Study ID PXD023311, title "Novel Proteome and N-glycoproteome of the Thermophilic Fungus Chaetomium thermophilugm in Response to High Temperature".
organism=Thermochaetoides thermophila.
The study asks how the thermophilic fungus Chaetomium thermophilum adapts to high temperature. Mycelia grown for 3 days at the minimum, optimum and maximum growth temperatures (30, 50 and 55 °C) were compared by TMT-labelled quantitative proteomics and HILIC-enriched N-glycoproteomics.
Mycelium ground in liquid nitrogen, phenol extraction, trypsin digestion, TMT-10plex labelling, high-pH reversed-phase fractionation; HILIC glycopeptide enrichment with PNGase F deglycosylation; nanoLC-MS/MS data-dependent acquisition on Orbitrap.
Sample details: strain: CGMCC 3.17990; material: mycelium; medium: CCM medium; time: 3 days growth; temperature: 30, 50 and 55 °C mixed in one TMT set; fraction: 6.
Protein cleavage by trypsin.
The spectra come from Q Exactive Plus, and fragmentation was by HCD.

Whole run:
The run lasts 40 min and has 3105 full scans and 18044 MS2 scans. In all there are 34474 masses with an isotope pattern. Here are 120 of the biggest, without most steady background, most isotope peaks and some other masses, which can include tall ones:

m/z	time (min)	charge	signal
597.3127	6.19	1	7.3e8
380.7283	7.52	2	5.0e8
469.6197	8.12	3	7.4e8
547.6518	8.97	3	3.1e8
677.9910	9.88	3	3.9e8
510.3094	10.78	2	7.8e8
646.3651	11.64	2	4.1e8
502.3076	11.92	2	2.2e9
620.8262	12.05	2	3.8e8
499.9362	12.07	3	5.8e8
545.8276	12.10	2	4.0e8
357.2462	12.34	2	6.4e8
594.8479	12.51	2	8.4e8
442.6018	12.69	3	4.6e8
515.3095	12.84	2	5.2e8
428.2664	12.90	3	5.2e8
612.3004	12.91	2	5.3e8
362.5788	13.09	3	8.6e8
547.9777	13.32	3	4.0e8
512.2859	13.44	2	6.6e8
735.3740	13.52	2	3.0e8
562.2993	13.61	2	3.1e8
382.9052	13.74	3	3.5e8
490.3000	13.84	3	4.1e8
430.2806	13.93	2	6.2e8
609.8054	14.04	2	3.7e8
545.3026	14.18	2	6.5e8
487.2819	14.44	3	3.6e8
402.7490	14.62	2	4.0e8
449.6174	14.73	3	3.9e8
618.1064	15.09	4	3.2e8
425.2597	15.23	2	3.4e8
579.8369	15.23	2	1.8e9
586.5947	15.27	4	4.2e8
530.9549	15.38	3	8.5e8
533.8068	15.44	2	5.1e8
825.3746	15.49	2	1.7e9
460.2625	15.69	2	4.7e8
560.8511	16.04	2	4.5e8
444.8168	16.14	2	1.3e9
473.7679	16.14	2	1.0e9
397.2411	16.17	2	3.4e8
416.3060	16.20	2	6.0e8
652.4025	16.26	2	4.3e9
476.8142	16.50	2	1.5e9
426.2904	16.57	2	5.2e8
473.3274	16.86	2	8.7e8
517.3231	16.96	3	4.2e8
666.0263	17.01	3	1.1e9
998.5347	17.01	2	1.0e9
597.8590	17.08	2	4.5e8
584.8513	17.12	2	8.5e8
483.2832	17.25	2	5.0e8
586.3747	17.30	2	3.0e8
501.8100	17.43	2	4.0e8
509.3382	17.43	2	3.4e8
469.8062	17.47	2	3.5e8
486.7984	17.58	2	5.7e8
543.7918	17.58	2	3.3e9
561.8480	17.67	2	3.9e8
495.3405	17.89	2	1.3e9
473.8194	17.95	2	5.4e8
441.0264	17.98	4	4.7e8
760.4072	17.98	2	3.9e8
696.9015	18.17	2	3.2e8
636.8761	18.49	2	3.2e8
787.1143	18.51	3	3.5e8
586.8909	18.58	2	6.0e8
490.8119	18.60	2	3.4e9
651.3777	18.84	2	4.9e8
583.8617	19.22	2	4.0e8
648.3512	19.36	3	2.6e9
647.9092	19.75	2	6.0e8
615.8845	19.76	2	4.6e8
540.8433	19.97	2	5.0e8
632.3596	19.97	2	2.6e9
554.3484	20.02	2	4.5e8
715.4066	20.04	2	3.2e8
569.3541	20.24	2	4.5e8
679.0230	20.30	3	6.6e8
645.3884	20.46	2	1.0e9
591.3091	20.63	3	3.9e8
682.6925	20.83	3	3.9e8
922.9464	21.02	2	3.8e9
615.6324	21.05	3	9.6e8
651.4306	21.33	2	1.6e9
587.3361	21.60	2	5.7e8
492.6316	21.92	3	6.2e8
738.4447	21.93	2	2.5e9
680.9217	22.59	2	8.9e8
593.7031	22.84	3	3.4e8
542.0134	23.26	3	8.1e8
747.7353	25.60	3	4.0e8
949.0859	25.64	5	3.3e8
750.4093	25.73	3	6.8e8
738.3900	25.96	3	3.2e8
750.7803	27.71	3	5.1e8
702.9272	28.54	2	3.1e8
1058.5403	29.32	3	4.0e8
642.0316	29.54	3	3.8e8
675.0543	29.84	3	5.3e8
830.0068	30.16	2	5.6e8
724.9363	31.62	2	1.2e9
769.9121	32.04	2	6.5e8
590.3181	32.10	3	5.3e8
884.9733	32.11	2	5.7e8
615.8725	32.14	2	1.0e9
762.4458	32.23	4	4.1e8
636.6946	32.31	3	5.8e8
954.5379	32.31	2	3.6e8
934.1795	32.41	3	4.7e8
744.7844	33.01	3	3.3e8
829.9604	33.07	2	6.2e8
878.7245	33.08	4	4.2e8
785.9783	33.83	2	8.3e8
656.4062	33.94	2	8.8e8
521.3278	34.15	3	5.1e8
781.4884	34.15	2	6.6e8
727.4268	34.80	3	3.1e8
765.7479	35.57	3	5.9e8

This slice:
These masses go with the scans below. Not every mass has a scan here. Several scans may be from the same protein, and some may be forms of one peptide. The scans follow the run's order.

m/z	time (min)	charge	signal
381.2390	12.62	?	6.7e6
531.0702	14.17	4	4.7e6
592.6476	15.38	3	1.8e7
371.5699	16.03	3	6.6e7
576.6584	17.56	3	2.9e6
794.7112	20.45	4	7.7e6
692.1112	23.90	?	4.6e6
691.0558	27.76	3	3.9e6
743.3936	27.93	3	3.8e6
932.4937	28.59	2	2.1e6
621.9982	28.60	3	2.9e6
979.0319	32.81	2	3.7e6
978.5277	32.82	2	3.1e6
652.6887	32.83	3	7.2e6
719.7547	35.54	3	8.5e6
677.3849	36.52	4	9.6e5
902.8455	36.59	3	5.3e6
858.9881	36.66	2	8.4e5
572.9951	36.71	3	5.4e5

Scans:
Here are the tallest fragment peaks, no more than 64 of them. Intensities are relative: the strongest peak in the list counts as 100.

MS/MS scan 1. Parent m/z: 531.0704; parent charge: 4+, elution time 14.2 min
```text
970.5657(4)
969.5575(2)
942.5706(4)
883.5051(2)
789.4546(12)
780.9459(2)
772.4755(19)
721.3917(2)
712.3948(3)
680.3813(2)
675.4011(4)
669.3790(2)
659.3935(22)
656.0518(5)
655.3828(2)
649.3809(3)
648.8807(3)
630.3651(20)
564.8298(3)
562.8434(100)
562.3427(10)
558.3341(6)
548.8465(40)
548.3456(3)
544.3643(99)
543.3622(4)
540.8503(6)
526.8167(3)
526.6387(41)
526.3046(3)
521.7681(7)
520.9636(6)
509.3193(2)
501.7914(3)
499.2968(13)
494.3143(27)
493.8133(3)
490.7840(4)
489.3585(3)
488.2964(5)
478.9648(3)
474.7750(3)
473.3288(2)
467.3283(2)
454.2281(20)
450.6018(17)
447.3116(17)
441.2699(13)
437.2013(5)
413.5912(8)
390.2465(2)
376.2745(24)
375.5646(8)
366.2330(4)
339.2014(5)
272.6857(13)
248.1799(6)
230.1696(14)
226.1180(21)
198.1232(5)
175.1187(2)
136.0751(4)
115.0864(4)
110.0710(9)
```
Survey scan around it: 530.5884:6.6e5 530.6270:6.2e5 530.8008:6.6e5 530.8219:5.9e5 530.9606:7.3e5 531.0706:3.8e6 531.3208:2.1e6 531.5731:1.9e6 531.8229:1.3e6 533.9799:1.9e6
Fragment matches:
376.2745	y1
447.3116	y2
544.3643	y3
272.6857	y3++
659.3935	y4
772.4755	y5
499.2968	y7++
630.3651	b4
494.3143	b5++
562.8434	b6++
375.5646	b6+++
675.4011	b8++
450.6018	b8+++
488.2964	b9+++
789.4546	b10++
526.6387	b10+++
883.5051	y6-NH3
490.7840	y7-NH3++
780.9459	b10-NH3++
526.8167	prec-NH3++++
198.1232	internal PQ-CO
226.1180	internal PQ
339.2014	internal PQL
454.2281	internal PQLD
110.0710	H immonium
230.1696	whole tag
Leading candidate: [TMT6plex]-ATLDK[TMT6plex]HPQLDPAK[TMT6plex] (confidence 0.99)
Protein: acetyl-CoA C-acyltransferase (CTHT_0045020, G0S994, Chaetomium thermophilum)

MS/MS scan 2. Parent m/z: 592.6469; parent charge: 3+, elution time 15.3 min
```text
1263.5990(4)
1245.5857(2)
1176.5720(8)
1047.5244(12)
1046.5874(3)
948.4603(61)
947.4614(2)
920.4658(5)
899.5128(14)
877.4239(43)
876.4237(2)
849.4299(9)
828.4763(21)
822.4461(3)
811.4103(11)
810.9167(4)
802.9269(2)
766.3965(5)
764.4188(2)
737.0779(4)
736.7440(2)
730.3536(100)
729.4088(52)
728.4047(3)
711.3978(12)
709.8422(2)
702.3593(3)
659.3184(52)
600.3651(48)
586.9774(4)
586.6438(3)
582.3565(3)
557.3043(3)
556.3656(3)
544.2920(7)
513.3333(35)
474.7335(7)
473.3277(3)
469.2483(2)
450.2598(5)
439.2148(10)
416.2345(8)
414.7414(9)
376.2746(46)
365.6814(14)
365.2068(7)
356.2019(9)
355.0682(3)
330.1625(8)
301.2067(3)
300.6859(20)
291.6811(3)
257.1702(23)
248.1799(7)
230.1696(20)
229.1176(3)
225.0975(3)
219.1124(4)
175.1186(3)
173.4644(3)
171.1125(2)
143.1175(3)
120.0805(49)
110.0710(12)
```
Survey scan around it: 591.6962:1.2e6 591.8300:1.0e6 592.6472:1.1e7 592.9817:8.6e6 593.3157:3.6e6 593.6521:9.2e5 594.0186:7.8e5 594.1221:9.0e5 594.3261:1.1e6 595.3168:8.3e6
Fragment matches:
376.2746	y1
513.3333	y2
257.1702	y2++
600.3651	y3
300.6859	y3++
729.4088	y4
365.2068	y4++
828.4763	y5
414.7414	y5++
899.5128	y6
450.2598	y6++
1046.5874	y7
301.2067	b1
416.2345	b2
544.2920	b3
659.3184	b4
730.3536	b5
877.4239	b6
948.4603	b7
1047.5244	b8
1176.5720	b9
1263.5990	b10
582.3565	y3-H2O
291.6811	y3-H2O++
711.3978	y4-H2O
356.2019	y4-H2O++
1245.5857	b10-H2O
702.3593	a5
849.4299	a6
920.4658	a7
586.6438	prec-H2O+++
586.9774	prec-NH3+++
143.1175	internal AV-CO
171.1125	internal AV
219.1124	internal AF
225.0975	internal SH
229.1176	internal VE
110.0710	H immonium
120.0805	F immonium
230.1696	whole tag
Leading candidate: [TMT6plex]-ADQDAFAVESHK[TMT6plex] (confidence 0.99)
Protein: acetyl-CoA C-acyltransferase (CTHT_0045020, G0S994, Chaetomium thermophilum)

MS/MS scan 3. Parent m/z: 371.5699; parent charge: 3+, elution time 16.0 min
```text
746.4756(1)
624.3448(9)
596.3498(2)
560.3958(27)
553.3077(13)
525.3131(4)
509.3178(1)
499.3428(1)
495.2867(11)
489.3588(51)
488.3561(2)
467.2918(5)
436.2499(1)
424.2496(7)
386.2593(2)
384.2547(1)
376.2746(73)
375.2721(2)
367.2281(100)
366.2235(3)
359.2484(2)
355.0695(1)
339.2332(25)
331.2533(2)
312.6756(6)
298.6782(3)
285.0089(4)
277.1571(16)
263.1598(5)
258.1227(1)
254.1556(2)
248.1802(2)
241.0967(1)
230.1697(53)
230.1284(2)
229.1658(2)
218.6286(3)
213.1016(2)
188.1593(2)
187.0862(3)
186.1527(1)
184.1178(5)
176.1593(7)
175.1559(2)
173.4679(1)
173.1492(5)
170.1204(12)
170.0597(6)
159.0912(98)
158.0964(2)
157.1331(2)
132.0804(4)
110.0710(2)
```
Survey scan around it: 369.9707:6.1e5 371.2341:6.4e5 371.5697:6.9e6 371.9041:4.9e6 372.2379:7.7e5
Fragment matches: none
Leading candidate: no peptide assigned

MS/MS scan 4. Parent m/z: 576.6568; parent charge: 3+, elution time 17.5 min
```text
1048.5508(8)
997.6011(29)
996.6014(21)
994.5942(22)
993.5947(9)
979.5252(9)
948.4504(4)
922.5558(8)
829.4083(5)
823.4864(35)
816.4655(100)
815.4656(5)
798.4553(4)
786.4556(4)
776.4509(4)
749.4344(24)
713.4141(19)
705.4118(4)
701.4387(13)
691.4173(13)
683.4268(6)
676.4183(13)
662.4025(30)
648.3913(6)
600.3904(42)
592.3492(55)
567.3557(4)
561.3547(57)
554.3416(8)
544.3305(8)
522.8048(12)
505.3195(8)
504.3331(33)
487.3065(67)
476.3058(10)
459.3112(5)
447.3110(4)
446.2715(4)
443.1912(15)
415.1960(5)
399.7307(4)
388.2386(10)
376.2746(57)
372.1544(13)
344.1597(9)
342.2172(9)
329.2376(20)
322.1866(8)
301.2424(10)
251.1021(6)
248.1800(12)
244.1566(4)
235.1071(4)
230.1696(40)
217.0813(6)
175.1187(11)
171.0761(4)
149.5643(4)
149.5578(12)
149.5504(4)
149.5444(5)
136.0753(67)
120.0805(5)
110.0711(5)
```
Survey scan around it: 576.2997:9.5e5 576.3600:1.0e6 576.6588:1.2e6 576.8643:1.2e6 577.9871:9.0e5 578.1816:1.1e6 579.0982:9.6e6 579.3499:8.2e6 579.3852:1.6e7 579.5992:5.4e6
Fragment matches:
376.2746	y1
504.3331	y2
561.3547	y3
662.4025	y4
749.4344	y5
388.2386	b2
487.3065	b3
600.3904	b4
701.4387	b5
816.4655	b6
979.5252	b7
244.1566	y2-NH3++
544.3305	y3-NH3
683.4268	b5-H2O
798.4553	b6-H2O
1048.5508	b8-H2O
459.3112	a3
217.0813	internal TD
251.1021	internal YS
136.0753	Y immonium
230.1696	whole tag
Leading candidate: [TMT6plex]-SAVITDYSTGQK[TMT6plex] (confidence 0.99)
Protein: Crh-like protein (CTHT_0057720, G0SCM1, Chaetomium thermophilum)
Apparently also in the isolation window: [TMT6plex]-VFTAGAK[TMT6plex], charge 2, m/z 576.36; its peaks: y2 447.3110, b2 476.3058, b4 648.3913, y5 676.4183, b5 705.4118, b6 776.4509, y6 823.4864

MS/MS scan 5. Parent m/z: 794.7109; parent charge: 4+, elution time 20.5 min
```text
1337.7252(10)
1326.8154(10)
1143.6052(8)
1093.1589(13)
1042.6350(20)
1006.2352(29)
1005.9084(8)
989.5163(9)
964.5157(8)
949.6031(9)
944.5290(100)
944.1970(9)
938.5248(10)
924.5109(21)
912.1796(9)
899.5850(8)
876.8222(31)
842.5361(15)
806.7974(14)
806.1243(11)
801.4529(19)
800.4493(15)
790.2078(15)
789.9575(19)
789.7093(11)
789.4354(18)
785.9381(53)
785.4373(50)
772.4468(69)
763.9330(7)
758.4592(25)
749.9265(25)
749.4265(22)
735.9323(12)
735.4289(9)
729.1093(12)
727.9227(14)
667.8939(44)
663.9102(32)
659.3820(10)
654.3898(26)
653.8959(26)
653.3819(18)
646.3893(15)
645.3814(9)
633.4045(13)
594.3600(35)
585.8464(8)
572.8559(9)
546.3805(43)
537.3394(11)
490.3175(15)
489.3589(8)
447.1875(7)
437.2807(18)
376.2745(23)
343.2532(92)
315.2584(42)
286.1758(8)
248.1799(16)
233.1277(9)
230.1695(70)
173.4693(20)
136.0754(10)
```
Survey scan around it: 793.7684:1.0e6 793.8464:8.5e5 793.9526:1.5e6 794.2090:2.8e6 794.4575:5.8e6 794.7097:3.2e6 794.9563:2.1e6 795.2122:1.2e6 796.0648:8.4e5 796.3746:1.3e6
Fragment matches:
376.2745	y1
489.3589	y2
546.3805	y3
758.4592	y5
1326.8154	y8
663.9102	y8++
842.5361	y9++
949.6031	y11++
633.4045	y11+++
1042.6350	y13++
1093.1589	y14++
729.1093	y14+++
912.1796	y19+++
944.5290	y20+++
343.2532	b1
789.4354	b5
989.5163	b7
924.5109	b13++
806.1243	b16+++
876.8222	b18+++
964.5157	b14-NH3++
315.2584	a1
789.7093	prec-H2O++++
789.9575	prec-NH3++++
447.1875	internal PYAD
136.0754	Y immonium
230.1695	whole tag
790.2078	prec-NH3++++ 13C
Leading candidate: [TMT6plex]-IPYADAETGETIK[TMT6plex]PNK[TMT6plex]PN[Deamidated]GIK[TMT6plex] at M+2 (confidence 0.70) / anything else (confidence 0.30)
Protein: UDP-N-acetylglucosamine diphosphorylase (CTHT_0058610, G0SCW5, Chaetomium thermophilum), if the peptide is right

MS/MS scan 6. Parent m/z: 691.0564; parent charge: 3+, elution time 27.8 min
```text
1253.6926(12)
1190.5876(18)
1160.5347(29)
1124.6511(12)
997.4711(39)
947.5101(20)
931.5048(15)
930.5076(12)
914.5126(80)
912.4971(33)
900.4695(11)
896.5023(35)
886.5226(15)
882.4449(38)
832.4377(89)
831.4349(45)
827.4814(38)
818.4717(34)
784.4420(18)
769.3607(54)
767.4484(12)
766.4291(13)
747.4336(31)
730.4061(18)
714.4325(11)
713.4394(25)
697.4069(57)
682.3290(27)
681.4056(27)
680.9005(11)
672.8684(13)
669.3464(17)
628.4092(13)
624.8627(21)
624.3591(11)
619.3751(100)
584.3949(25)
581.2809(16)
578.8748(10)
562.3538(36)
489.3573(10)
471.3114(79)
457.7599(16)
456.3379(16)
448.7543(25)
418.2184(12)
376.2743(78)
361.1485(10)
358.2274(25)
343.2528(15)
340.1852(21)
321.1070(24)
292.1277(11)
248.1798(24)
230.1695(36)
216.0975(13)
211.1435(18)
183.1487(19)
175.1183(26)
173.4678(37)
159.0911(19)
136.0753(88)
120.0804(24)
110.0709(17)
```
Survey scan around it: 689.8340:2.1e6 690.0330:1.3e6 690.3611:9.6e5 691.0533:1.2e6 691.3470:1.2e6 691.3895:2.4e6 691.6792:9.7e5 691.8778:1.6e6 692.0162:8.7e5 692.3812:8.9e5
Fragment matches:
376.2743	y1
562.3538	y2
619.3751	y3
747.4336	y4
818.4717	y5
947.5101	y6
343.2528	b1
456.3379	b2
584.3949	b3
713.4394	b4
827.4814	b5
914.5126	b6
1124.6511	b8
1253.6926	b9
730.4061	y4-NH3
896.5023	b6-H2O
886.5226	a6
340.1852	internal PLE
159.0911	W immonium
230.1695	whole tag
Leading candidate: [TMT6plex]-ILQENSPLEAQGWK[TMT6plex] (confidence 0.99)
Protein: Ubiquitin-like domain-containing protein (CTHT_0034870, G0S6G8, Chaetomium thermophilum)

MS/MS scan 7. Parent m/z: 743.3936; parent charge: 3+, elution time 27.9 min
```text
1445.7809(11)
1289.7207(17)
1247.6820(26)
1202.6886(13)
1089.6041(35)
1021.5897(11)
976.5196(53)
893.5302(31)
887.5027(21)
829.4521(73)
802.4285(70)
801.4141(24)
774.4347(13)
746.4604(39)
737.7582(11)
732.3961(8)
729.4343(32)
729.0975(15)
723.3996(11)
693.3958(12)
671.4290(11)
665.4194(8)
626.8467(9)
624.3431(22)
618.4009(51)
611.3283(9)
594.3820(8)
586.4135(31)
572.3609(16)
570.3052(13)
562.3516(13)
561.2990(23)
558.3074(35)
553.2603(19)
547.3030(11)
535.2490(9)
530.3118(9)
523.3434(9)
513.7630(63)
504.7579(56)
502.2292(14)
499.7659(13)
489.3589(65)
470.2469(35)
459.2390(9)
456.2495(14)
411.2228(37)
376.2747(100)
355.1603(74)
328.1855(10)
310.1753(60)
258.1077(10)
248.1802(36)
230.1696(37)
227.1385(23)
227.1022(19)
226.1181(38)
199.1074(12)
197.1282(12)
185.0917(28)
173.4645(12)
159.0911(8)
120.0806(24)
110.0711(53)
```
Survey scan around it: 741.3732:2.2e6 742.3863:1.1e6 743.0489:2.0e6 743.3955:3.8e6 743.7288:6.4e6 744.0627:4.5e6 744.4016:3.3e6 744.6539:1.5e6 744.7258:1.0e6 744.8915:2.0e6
Fragment matches:
376.2747	y1
489.3589	y2
618.4009	y3
746.4604	y4
893.5302	y5
1021.5897	y6
1247.6820	y8
624.3431	y8++
1445.7809	y10
723.3996	y10++
227.1385	b2
328.1855	b3
729.4343	y4-NH3
310.1753	b3-H2O
411.2228	b4-H2O
355.1603	internal PQE
502.2292	internal PEQF
553.2603	internal PQEPT
120.0806	F immonium
230.1696	whole tag
Leading candidate: [Acetyl]-AITTPQEPTPEQFQELK[TMT6plex] (confidence 0.99)
Protein: UDP-N-acetylglucosamine diphosphorylase (CTHT_0058610, G0SCW5, Chaetomium thermophilum)

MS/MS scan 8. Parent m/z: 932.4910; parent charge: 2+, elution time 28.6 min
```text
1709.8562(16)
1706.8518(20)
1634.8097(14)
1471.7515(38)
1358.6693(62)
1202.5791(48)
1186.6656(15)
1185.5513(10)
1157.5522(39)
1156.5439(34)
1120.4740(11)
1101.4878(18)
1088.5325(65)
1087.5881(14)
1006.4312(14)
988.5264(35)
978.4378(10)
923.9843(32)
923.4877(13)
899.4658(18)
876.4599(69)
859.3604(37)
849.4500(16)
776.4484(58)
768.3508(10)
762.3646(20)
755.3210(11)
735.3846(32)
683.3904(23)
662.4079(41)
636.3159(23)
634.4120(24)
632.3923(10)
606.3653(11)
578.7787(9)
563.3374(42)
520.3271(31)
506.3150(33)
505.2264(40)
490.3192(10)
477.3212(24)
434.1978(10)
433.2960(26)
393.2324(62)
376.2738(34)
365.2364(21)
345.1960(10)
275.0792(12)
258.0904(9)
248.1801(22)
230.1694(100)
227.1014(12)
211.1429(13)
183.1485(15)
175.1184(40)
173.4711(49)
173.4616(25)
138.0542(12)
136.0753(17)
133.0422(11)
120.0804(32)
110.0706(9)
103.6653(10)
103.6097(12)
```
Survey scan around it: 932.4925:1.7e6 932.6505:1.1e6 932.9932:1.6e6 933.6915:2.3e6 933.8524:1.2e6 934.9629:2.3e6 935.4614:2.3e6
Fragment matches:
175.1184	y1
434.1978	y4
876.4599	y8
1088.5325	y10
1202.5791	y11
1358.6693	y13
1471.7515	y14
393.2324	b1
506.3150	b2
563.3374	b3
662.4079	b4
776.4484	b5
988.5264	b7
1087.5881	b8
1186.6656	b9
1185.5513	y11-NH3
365.2364	a1
634.4120	a4
923.4877	prec-H2O++
923.9843	prec-NH3++
136.0753	Y immonium
230.1694	whole tag
Leading candidate: [TMT6plex]-YLGVNPDVVMIGSDR (confidence 0.99)
Protein: Methyltransferase type 11 domain-containing protein (CTHT_0008400, G0S016, Chaetomium thermophilum)

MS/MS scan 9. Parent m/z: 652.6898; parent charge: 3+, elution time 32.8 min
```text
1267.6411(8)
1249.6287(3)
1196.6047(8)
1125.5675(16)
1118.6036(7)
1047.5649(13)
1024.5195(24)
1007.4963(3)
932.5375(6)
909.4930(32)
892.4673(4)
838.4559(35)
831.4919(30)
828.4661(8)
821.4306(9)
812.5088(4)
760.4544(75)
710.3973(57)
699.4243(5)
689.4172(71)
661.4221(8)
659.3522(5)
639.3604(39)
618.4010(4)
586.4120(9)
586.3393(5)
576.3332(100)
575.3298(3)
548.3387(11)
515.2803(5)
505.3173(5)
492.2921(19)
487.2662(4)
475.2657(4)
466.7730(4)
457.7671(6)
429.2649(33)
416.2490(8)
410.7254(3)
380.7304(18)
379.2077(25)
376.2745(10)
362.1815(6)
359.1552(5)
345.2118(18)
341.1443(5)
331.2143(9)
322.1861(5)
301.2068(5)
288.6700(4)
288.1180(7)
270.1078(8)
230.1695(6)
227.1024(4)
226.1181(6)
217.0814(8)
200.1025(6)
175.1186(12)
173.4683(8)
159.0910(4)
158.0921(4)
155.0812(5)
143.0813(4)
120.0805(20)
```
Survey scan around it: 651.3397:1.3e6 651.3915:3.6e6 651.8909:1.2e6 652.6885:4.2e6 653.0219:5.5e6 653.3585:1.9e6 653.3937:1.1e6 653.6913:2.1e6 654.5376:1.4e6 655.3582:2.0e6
Fragment matches:
175.1186	y1
322.1861	y2
379.2077	y3
492.2921	y4
639.3604	y5
710.3973	y6
838.4559	y7
909.4930	y8
1024.5195	y9
1125.5675	y10
1196.6047	y11
1267.6411	y12
301.2068	b1
429.2649	b2
576.3332	b3
689.4172	b4
760.4544	b5
831.4919	b6
932.5375	b7
1047.5649	b8
1118.6036	b9
158.0921	y1-NH3
362.1815	y3-NH3
475.2657	y4-NH3
821.4306	y7-NH3
892.4673	y8-NH3
1007.4963	y9-NH3
1249.6287	y12-H2O
548.3387	a3
661.4221	a4
143.0813	internal AA
200.1025	internal AQ
217.0814	internal TD
270.1078	internal ATD-H2O
288.1180	internal ATD
359.1552	internal AATD
120.0805	F immonium
230.1695	whole tag
Leading candidate: [TMT6plex]-AQFIAATDAQAFIGFR (confidence 0.99)
Protein: Tryptophan synthase (CTHT_0000630, G0RYU7, Chaetomium thermophilum)
Apparently also in the isolation window: [TMT6plex]-AADVLEPEEFPADWPEPLK[TMT6plex], charge 4, m/z 653.60; its peaks: y1 376.2745, b4 586.3393, y3 586.4120, b5 699.4243, y5 812.5088, b6 828.4661

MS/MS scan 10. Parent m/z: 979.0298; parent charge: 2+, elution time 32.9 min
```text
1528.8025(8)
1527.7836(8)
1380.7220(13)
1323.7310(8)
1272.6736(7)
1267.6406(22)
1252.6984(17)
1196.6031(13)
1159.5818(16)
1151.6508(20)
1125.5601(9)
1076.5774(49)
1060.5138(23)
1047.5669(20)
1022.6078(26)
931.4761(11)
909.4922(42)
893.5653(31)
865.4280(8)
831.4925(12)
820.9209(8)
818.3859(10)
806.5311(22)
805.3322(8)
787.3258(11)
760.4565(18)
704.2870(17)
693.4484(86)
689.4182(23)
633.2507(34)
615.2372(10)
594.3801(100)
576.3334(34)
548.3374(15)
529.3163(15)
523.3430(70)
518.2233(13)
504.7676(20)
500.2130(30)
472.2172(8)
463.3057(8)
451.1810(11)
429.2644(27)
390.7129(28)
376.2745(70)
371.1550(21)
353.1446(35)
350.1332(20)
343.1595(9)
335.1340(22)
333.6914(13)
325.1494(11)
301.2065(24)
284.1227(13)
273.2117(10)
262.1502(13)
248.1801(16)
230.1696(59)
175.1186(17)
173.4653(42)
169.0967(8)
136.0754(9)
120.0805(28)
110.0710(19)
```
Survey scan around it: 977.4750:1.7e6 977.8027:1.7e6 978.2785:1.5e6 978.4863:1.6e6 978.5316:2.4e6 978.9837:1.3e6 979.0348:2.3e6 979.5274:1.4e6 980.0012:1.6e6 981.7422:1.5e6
Fragment matches:
175.1186	y1
909.4922	y8
1125.5601	y10
1196.6031	y11
1267.6406	y12
1380.7220	y13
1527.7836	y14
301.2065	b1
429.2644	b2
576.3334	b3
689.4182	b4
760.4565	b5
831.4925	b6
1047.5669	b8
273.2117	a1
548.3374	a3
120.0805	F immonium
230.1696	whole tag
Leading candidate: [TMT6plex]-AQFIAATDAQAFIGFR at M+1 (confidence 0.99)
Protein: Tryptophan synthase (CTHT_0000630, G0RYU7, Chaetomium thermophilum)

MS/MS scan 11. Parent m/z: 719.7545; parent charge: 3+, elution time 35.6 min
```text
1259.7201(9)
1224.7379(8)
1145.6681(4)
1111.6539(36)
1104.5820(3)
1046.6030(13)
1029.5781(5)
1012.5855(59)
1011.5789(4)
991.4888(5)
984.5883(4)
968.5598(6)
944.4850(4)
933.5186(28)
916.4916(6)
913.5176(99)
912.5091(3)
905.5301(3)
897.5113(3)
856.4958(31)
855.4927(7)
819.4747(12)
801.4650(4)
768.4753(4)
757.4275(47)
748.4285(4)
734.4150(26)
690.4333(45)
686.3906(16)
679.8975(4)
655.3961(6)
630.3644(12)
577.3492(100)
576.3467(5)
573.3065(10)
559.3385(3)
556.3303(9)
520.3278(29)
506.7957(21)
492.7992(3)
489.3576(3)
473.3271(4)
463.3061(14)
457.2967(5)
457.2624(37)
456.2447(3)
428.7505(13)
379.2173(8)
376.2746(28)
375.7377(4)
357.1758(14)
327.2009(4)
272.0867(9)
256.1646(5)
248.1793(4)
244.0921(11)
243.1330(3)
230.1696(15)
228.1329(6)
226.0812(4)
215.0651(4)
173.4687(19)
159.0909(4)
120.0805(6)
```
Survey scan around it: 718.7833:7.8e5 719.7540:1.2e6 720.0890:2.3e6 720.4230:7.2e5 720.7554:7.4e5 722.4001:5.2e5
Fragment matches:
376.2746	y1
463.3061	y2
520.3278	y3
577.3492	y4
690.4333	y5
819.4747	y6
933.5186	y7
1046.6030	y8
1145.6681	y9
573.3065	b3
686.3906	b4
757.4275	b5
856.4958	b6
913.5176	b7
1012.5855	b8
1111.6539	b9
1224.7379	b10
559.3385	y4-H2O
801.4650	y6-H2O
916.4916	y7-NH3
1029.5781	y8-NH3
984.5883	a8
226.0812	internal NE-H2O
228.1329	internal LN
243.1330	internal EL
244.0921	internal NE
256.1646	internal VGV
327.2009	internal VLN
357.1758	internal LNE
456.2447	internal VLNE
230.1696	whole tag
Leading candidate: [TMT6plex]-IDDIAVGVVLNELGGSK[TMT6plex] (confidence 0.99)
Protein: acetyl-CoA C-acyltransferase (CTHT_0045020, G0S994, Chaetomium thermophilum)

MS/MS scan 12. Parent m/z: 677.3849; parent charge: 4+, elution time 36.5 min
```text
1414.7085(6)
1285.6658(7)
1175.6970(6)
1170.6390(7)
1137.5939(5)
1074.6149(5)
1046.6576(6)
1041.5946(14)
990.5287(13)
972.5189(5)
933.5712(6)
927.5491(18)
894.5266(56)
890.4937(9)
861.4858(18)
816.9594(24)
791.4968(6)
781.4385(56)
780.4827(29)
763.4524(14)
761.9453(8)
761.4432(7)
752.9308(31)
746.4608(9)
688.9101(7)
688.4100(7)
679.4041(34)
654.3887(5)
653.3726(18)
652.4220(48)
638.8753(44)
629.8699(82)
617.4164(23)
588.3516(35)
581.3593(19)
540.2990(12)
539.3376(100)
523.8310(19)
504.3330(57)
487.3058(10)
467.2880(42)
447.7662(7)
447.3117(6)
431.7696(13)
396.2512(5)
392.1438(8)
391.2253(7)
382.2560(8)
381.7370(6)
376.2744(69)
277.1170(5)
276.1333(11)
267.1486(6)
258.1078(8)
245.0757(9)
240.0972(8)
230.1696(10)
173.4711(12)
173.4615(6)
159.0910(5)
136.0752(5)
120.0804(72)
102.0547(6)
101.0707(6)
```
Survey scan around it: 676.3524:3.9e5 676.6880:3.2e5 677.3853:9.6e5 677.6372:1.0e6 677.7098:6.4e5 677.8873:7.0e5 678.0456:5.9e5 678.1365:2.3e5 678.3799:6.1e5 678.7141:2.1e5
Fragment matches:
376.2744	y1
539.3376	y2
652.4220	y3
780.4827	y4
927.5491	y5
1074.6149	y6
581.3593	b3
791.4968	b5
396.2512	b5++
431.7696	b6++
933.5712	b7
467.2880	b7++
1046.6576	b8
523.8310	b8++
1175.6970	b9
588.3516	b9++
638.8753	b10++
688.4100	b11++
752.9308	b12++
816.9594	b13++
890.4937	b14++
763.4524	y4-NH3
629.8699	b10-H2O++
679.4041	b11-H2O++
240.0972	internal EQ-H2O
258.1078	internal EQ
276.1333	internal QF
101.0707	Q immonium
102.0547	E immonium
120.0804	F immonium
136.0752	Y immonium
230.1696	whole tag
688.9101	b11++ 13C
Leading candidate: [TMT6plex]-TLHPIAAIETVEQFFQIYK[TMT6plex] (confidence 0.99)
Protein: Translation initiation factor (CTHT_0065560, G0SG98, Chaetomium thermophilum)
Apparently also in the isolation window: [TMT6plex]-YFIQLFEDELQK[TMT6plex], charge 3, m/z 677.71; its peaks: y2 504.3330, b2 540.2990, y3 617.4164, y4 746.4608, b4 781.4385, y5 861.4858, b5 894.5266, y6 990.5287, b6 1041.5946, y7 1137.5939, b7 1170.6390, b8 1285.6658, b9 1414.7085

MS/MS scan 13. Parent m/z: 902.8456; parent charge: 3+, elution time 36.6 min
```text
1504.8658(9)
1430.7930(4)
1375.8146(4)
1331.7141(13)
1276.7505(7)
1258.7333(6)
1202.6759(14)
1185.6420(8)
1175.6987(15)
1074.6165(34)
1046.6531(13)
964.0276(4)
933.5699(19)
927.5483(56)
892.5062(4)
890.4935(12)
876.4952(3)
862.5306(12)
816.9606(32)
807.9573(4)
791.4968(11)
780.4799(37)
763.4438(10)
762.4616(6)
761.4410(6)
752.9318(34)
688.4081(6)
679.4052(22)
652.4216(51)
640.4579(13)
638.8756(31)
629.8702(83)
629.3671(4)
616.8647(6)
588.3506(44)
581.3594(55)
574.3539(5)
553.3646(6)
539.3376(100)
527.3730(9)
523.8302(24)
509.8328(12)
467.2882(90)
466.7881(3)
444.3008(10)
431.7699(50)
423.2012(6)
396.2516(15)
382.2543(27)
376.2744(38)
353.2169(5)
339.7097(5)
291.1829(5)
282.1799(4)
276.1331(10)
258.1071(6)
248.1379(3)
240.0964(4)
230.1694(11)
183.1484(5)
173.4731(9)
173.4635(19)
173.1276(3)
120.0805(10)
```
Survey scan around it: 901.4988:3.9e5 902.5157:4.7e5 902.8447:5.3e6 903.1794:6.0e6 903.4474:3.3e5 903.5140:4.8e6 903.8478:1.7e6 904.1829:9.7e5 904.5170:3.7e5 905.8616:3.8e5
The same neutral mass as scan 12, in a different charge state and at about the same time. Recurring here: scan 12's b13++, b14++, y1, y2, y3, y4, y5 and y6.
Fragment matches:
376.2744	y1
539.3376	y2
652.4216	y3
780.4799	y4
927.5483	y5
1074.6165	y6
1202.6759	y7
1331.7141	y8
1430.7930	y9
444.3008	b2
581.3594	b3
291.1829	b3++
339.7097	b4++
791.4968	b5
396.2516	b5++
862.5306	b6
431.7699	b6++
933.5699	b7
467.2882	b7++
1046.6531	b8
523.8302	b8++
1175.6987	b9
588.3506	b9++
1276.7505	b10
638.8756	b10++
1375.8146	b11
688.4081	b11++
1504.8658	b12
752.9318	b12++
816.9606	b13++
890.4935	b14++
964.0276	b15++
1185.6420	y7-NH3
282.1799	b3-H2O++
1258.7333	b10-H2O
629.8702	b10-H2O++
679.4052	b11-H2O++
807.9573	b13-H2O++
553.3646	a3
240.0964	internal EQ-H2O
248.1379	internal QF-CO
258.1071	internal EQ
276.1331	internal QF
353.2169	internal PIAA
423.2012	internal QFF
120.0805	F immonium
230.1694	whole tag
Leading candidate: [TMT6plex]-TLHPIAAIETVEQFFQIYK[TMT6plex] (confidence 0.99)
Protein: Translation initiation factor (CTHT_0065560, G0SG98, Chaetomium thermophilum)

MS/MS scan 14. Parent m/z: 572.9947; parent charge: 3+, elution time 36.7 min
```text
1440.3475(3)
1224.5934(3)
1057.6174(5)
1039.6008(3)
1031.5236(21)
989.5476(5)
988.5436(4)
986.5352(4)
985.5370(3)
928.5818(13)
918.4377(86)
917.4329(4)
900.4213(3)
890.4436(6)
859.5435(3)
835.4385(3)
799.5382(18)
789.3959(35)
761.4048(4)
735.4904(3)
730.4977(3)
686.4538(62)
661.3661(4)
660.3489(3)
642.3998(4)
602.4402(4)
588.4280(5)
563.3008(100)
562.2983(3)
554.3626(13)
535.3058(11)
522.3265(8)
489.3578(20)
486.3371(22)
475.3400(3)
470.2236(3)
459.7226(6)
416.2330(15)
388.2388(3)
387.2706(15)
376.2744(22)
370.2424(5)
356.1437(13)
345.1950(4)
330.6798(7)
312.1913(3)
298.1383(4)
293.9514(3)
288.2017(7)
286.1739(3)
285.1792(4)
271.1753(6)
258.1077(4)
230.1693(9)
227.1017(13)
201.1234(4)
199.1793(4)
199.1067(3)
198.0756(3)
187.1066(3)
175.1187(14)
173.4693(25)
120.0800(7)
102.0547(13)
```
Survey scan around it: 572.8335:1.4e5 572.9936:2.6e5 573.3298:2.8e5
Fragment matches:
175.1187	y1
288.2017	y2
387.2706	y3
486.3371	y4
686.4538	y6
799.5382	y7
928.5818	y8
1057.6174	y9
345.1950	b1
416.2330	b2
563.3008	b3
660.3489	b4
789.3959	b5
918.4377	b6
1031.5236	b7
271.1753	y2-NH3
370.2424	y3-NH3
1039.6008	y9-H2O
900.4213	b6-H2O
388.2388	a2
535.3058	a3
761.4048	a5
890.4436	a6
187.1066	internal SV
199.1067	internal PE-CO
201.1234	internal LS
227.1017	internal PE
286.1739	internal SVV
356.1437	internal PEE
102.0547	E immonium
120.0800	F immonium
230.1693	whole tag
Leading candidate: [TMT6plex]-DAFPEELLSVVLR (confidence 0.99)
Protein: acetyl-CoA C-acyltransferase (CTHT_0045020, G0S994, Chaetomium thermophilum)

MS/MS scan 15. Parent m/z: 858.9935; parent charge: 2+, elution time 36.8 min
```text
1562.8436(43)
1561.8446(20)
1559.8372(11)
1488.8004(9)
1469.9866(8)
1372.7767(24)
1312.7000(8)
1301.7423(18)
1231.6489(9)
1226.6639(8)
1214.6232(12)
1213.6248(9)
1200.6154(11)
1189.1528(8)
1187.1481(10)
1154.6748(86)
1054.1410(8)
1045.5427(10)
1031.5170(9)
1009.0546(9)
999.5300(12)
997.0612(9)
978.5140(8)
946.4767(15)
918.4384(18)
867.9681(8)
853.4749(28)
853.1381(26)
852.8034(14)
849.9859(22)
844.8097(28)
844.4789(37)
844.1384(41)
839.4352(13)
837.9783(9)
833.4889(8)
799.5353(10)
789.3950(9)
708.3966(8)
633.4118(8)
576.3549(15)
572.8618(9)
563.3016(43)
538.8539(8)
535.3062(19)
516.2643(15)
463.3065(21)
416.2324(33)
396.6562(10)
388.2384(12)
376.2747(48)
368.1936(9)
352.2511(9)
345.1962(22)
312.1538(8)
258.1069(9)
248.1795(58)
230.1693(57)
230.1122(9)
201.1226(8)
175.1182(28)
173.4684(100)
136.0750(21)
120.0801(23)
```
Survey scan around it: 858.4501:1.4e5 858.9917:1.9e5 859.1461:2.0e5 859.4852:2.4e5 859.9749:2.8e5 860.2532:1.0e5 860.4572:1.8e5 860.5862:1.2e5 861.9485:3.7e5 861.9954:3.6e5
The same neutral mass as scan 14, in a different charge state and at about the same time. Shared peaks include scan 14's b1, b2, b3, b5, b6, b7, y1 and y7.
Fragment matches:
175.1182	y1
799.5353	y7
1154.6748	y10
1301.7423	y11
1372.7767	y12
345.1962	b1
416.2324	b2
563.3016	b3
789.3950	b5
918.4384	b6
1031.5170	b7
1213.6248	b9-H2O
1312.7000	b10-H2O
388.2384	a2
535.3062	a3
849.9859	prec-H2O++
120.0801	F immonium
230.1693	whole tag
1214.6232	b9-H2O 13C
Leading candidate: [TMT6plex]-DAFPEELLSVVLR (confidence 0.90)
Protein: acetyl-CoA C-acyltransferase (CTHT_0045020, G0S994, Chaetomium thermophilum)

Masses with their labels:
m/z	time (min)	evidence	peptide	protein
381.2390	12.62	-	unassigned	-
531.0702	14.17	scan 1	[TMT6plex]-ATLDK[TMT6plex]HPQLDPAK[TMT6plex]	acetyl-CoA C-acyltransferase (G0S994)
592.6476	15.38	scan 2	[TMT6plex]-ADQDAFAVESHK[TMT6plex]	acetyl-CoA C-acyltransferase (G0S994)
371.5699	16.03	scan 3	unassigned	-
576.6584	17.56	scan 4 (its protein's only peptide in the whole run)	[TMT6plex]-SAVITDYSTGQK[TMT6plex]	Crh-like protein (G0SCM1) (rests on one peptide)
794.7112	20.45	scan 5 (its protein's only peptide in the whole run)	[TMT6plex]-IPYADAETGETIK[TMT6plex]PNK[TMT6plex]PN[Deamidated]GIK[TMT6plex] at M+2 (uncertain)	UDP-N-acetylglucosamine diphosphorylase (G0SCW5), if the peptide is right (rests on one peptide)
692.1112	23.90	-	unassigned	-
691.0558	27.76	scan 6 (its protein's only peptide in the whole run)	[TMT6plex]-ILQENSPLEAQGWK[TMT6plex]	Ubiquitin-like domain-containing protein (G0S6G8) (rests on one peptide)
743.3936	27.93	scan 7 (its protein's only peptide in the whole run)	[Acetyl]-AITTPQEPTPEQFQELK[TMT6plex]	UDP-N-acetylglucosamine diphosphorylase (G0SCW5) (rests on one peptide)
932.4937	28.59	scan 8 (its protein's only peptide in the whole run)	[TMT6plex]-YLGVNPDVVMIGSDR	Methyltransferase type 11 domain-containing protein (G0S016) (rests on one peptide)
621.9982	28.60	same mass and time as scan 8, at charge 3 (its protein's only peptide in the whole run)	[TMT6plex]-YLGVNPDVVMIGSDR	Methyltransferase type 11 domain-containing protein (G0S016) (rests on one peptide)
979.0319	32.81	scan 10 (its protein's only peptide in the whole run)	[TMT6plex]-AQFIAATDAQAFIGFR at M+1	Tryptophan synthase (G0RYU7) (rests on one peptide)
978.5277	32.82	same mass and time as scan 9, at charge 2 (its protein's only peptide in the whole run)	[TMT6plex]-AQFIAATDAQAFIGFR	Tryptophan synthase (G0RYU7) (rests on one peptide)
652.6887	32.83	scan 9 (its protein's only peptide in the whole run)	[TMT6plex]-AQFIAATDAQAFIGFR	Tryptophan synthase (G0RYU7) (rests on one peptide)
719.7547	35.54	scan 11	[TMT6plex]-IDDIAVGVVLNELGGSK[TMT6plex]	acetyl-CoA C-acyltransferase (G0S994)
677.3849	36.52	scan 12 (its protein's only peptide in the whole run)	[TMT6plex]-TLHPIAAIETVEQFFQIYK[TMT6plex]	Translation initiation factor (G0SG98) (rests on one peptide)
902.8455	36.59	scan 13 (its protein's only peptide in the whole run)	[TMT6plex]-TLHPIAAIETVEQFFQIYK[TMT6plex]	Translation initiation factor (G0SG98) (rests on one peptide)
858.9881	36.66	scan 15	[TMT6plex]-DAFPEELLSVVLR	acetyl-CoA C-acyltransferase (G0S994)
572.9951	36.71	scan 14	[TMT6plex]-DAFPEELLSVVLR	acetyl-CoA C-acyltransferase (G0S994)

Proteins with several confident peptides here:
- Scans 1, 2, 11, 14 and 15: 4 peptides of acetyl-CoA C-acyltransferase (CTHT_0045020, G0S994, Chaetomium thermophilum). These scans cover residues 39-81 and 183-194 of its 419 residues.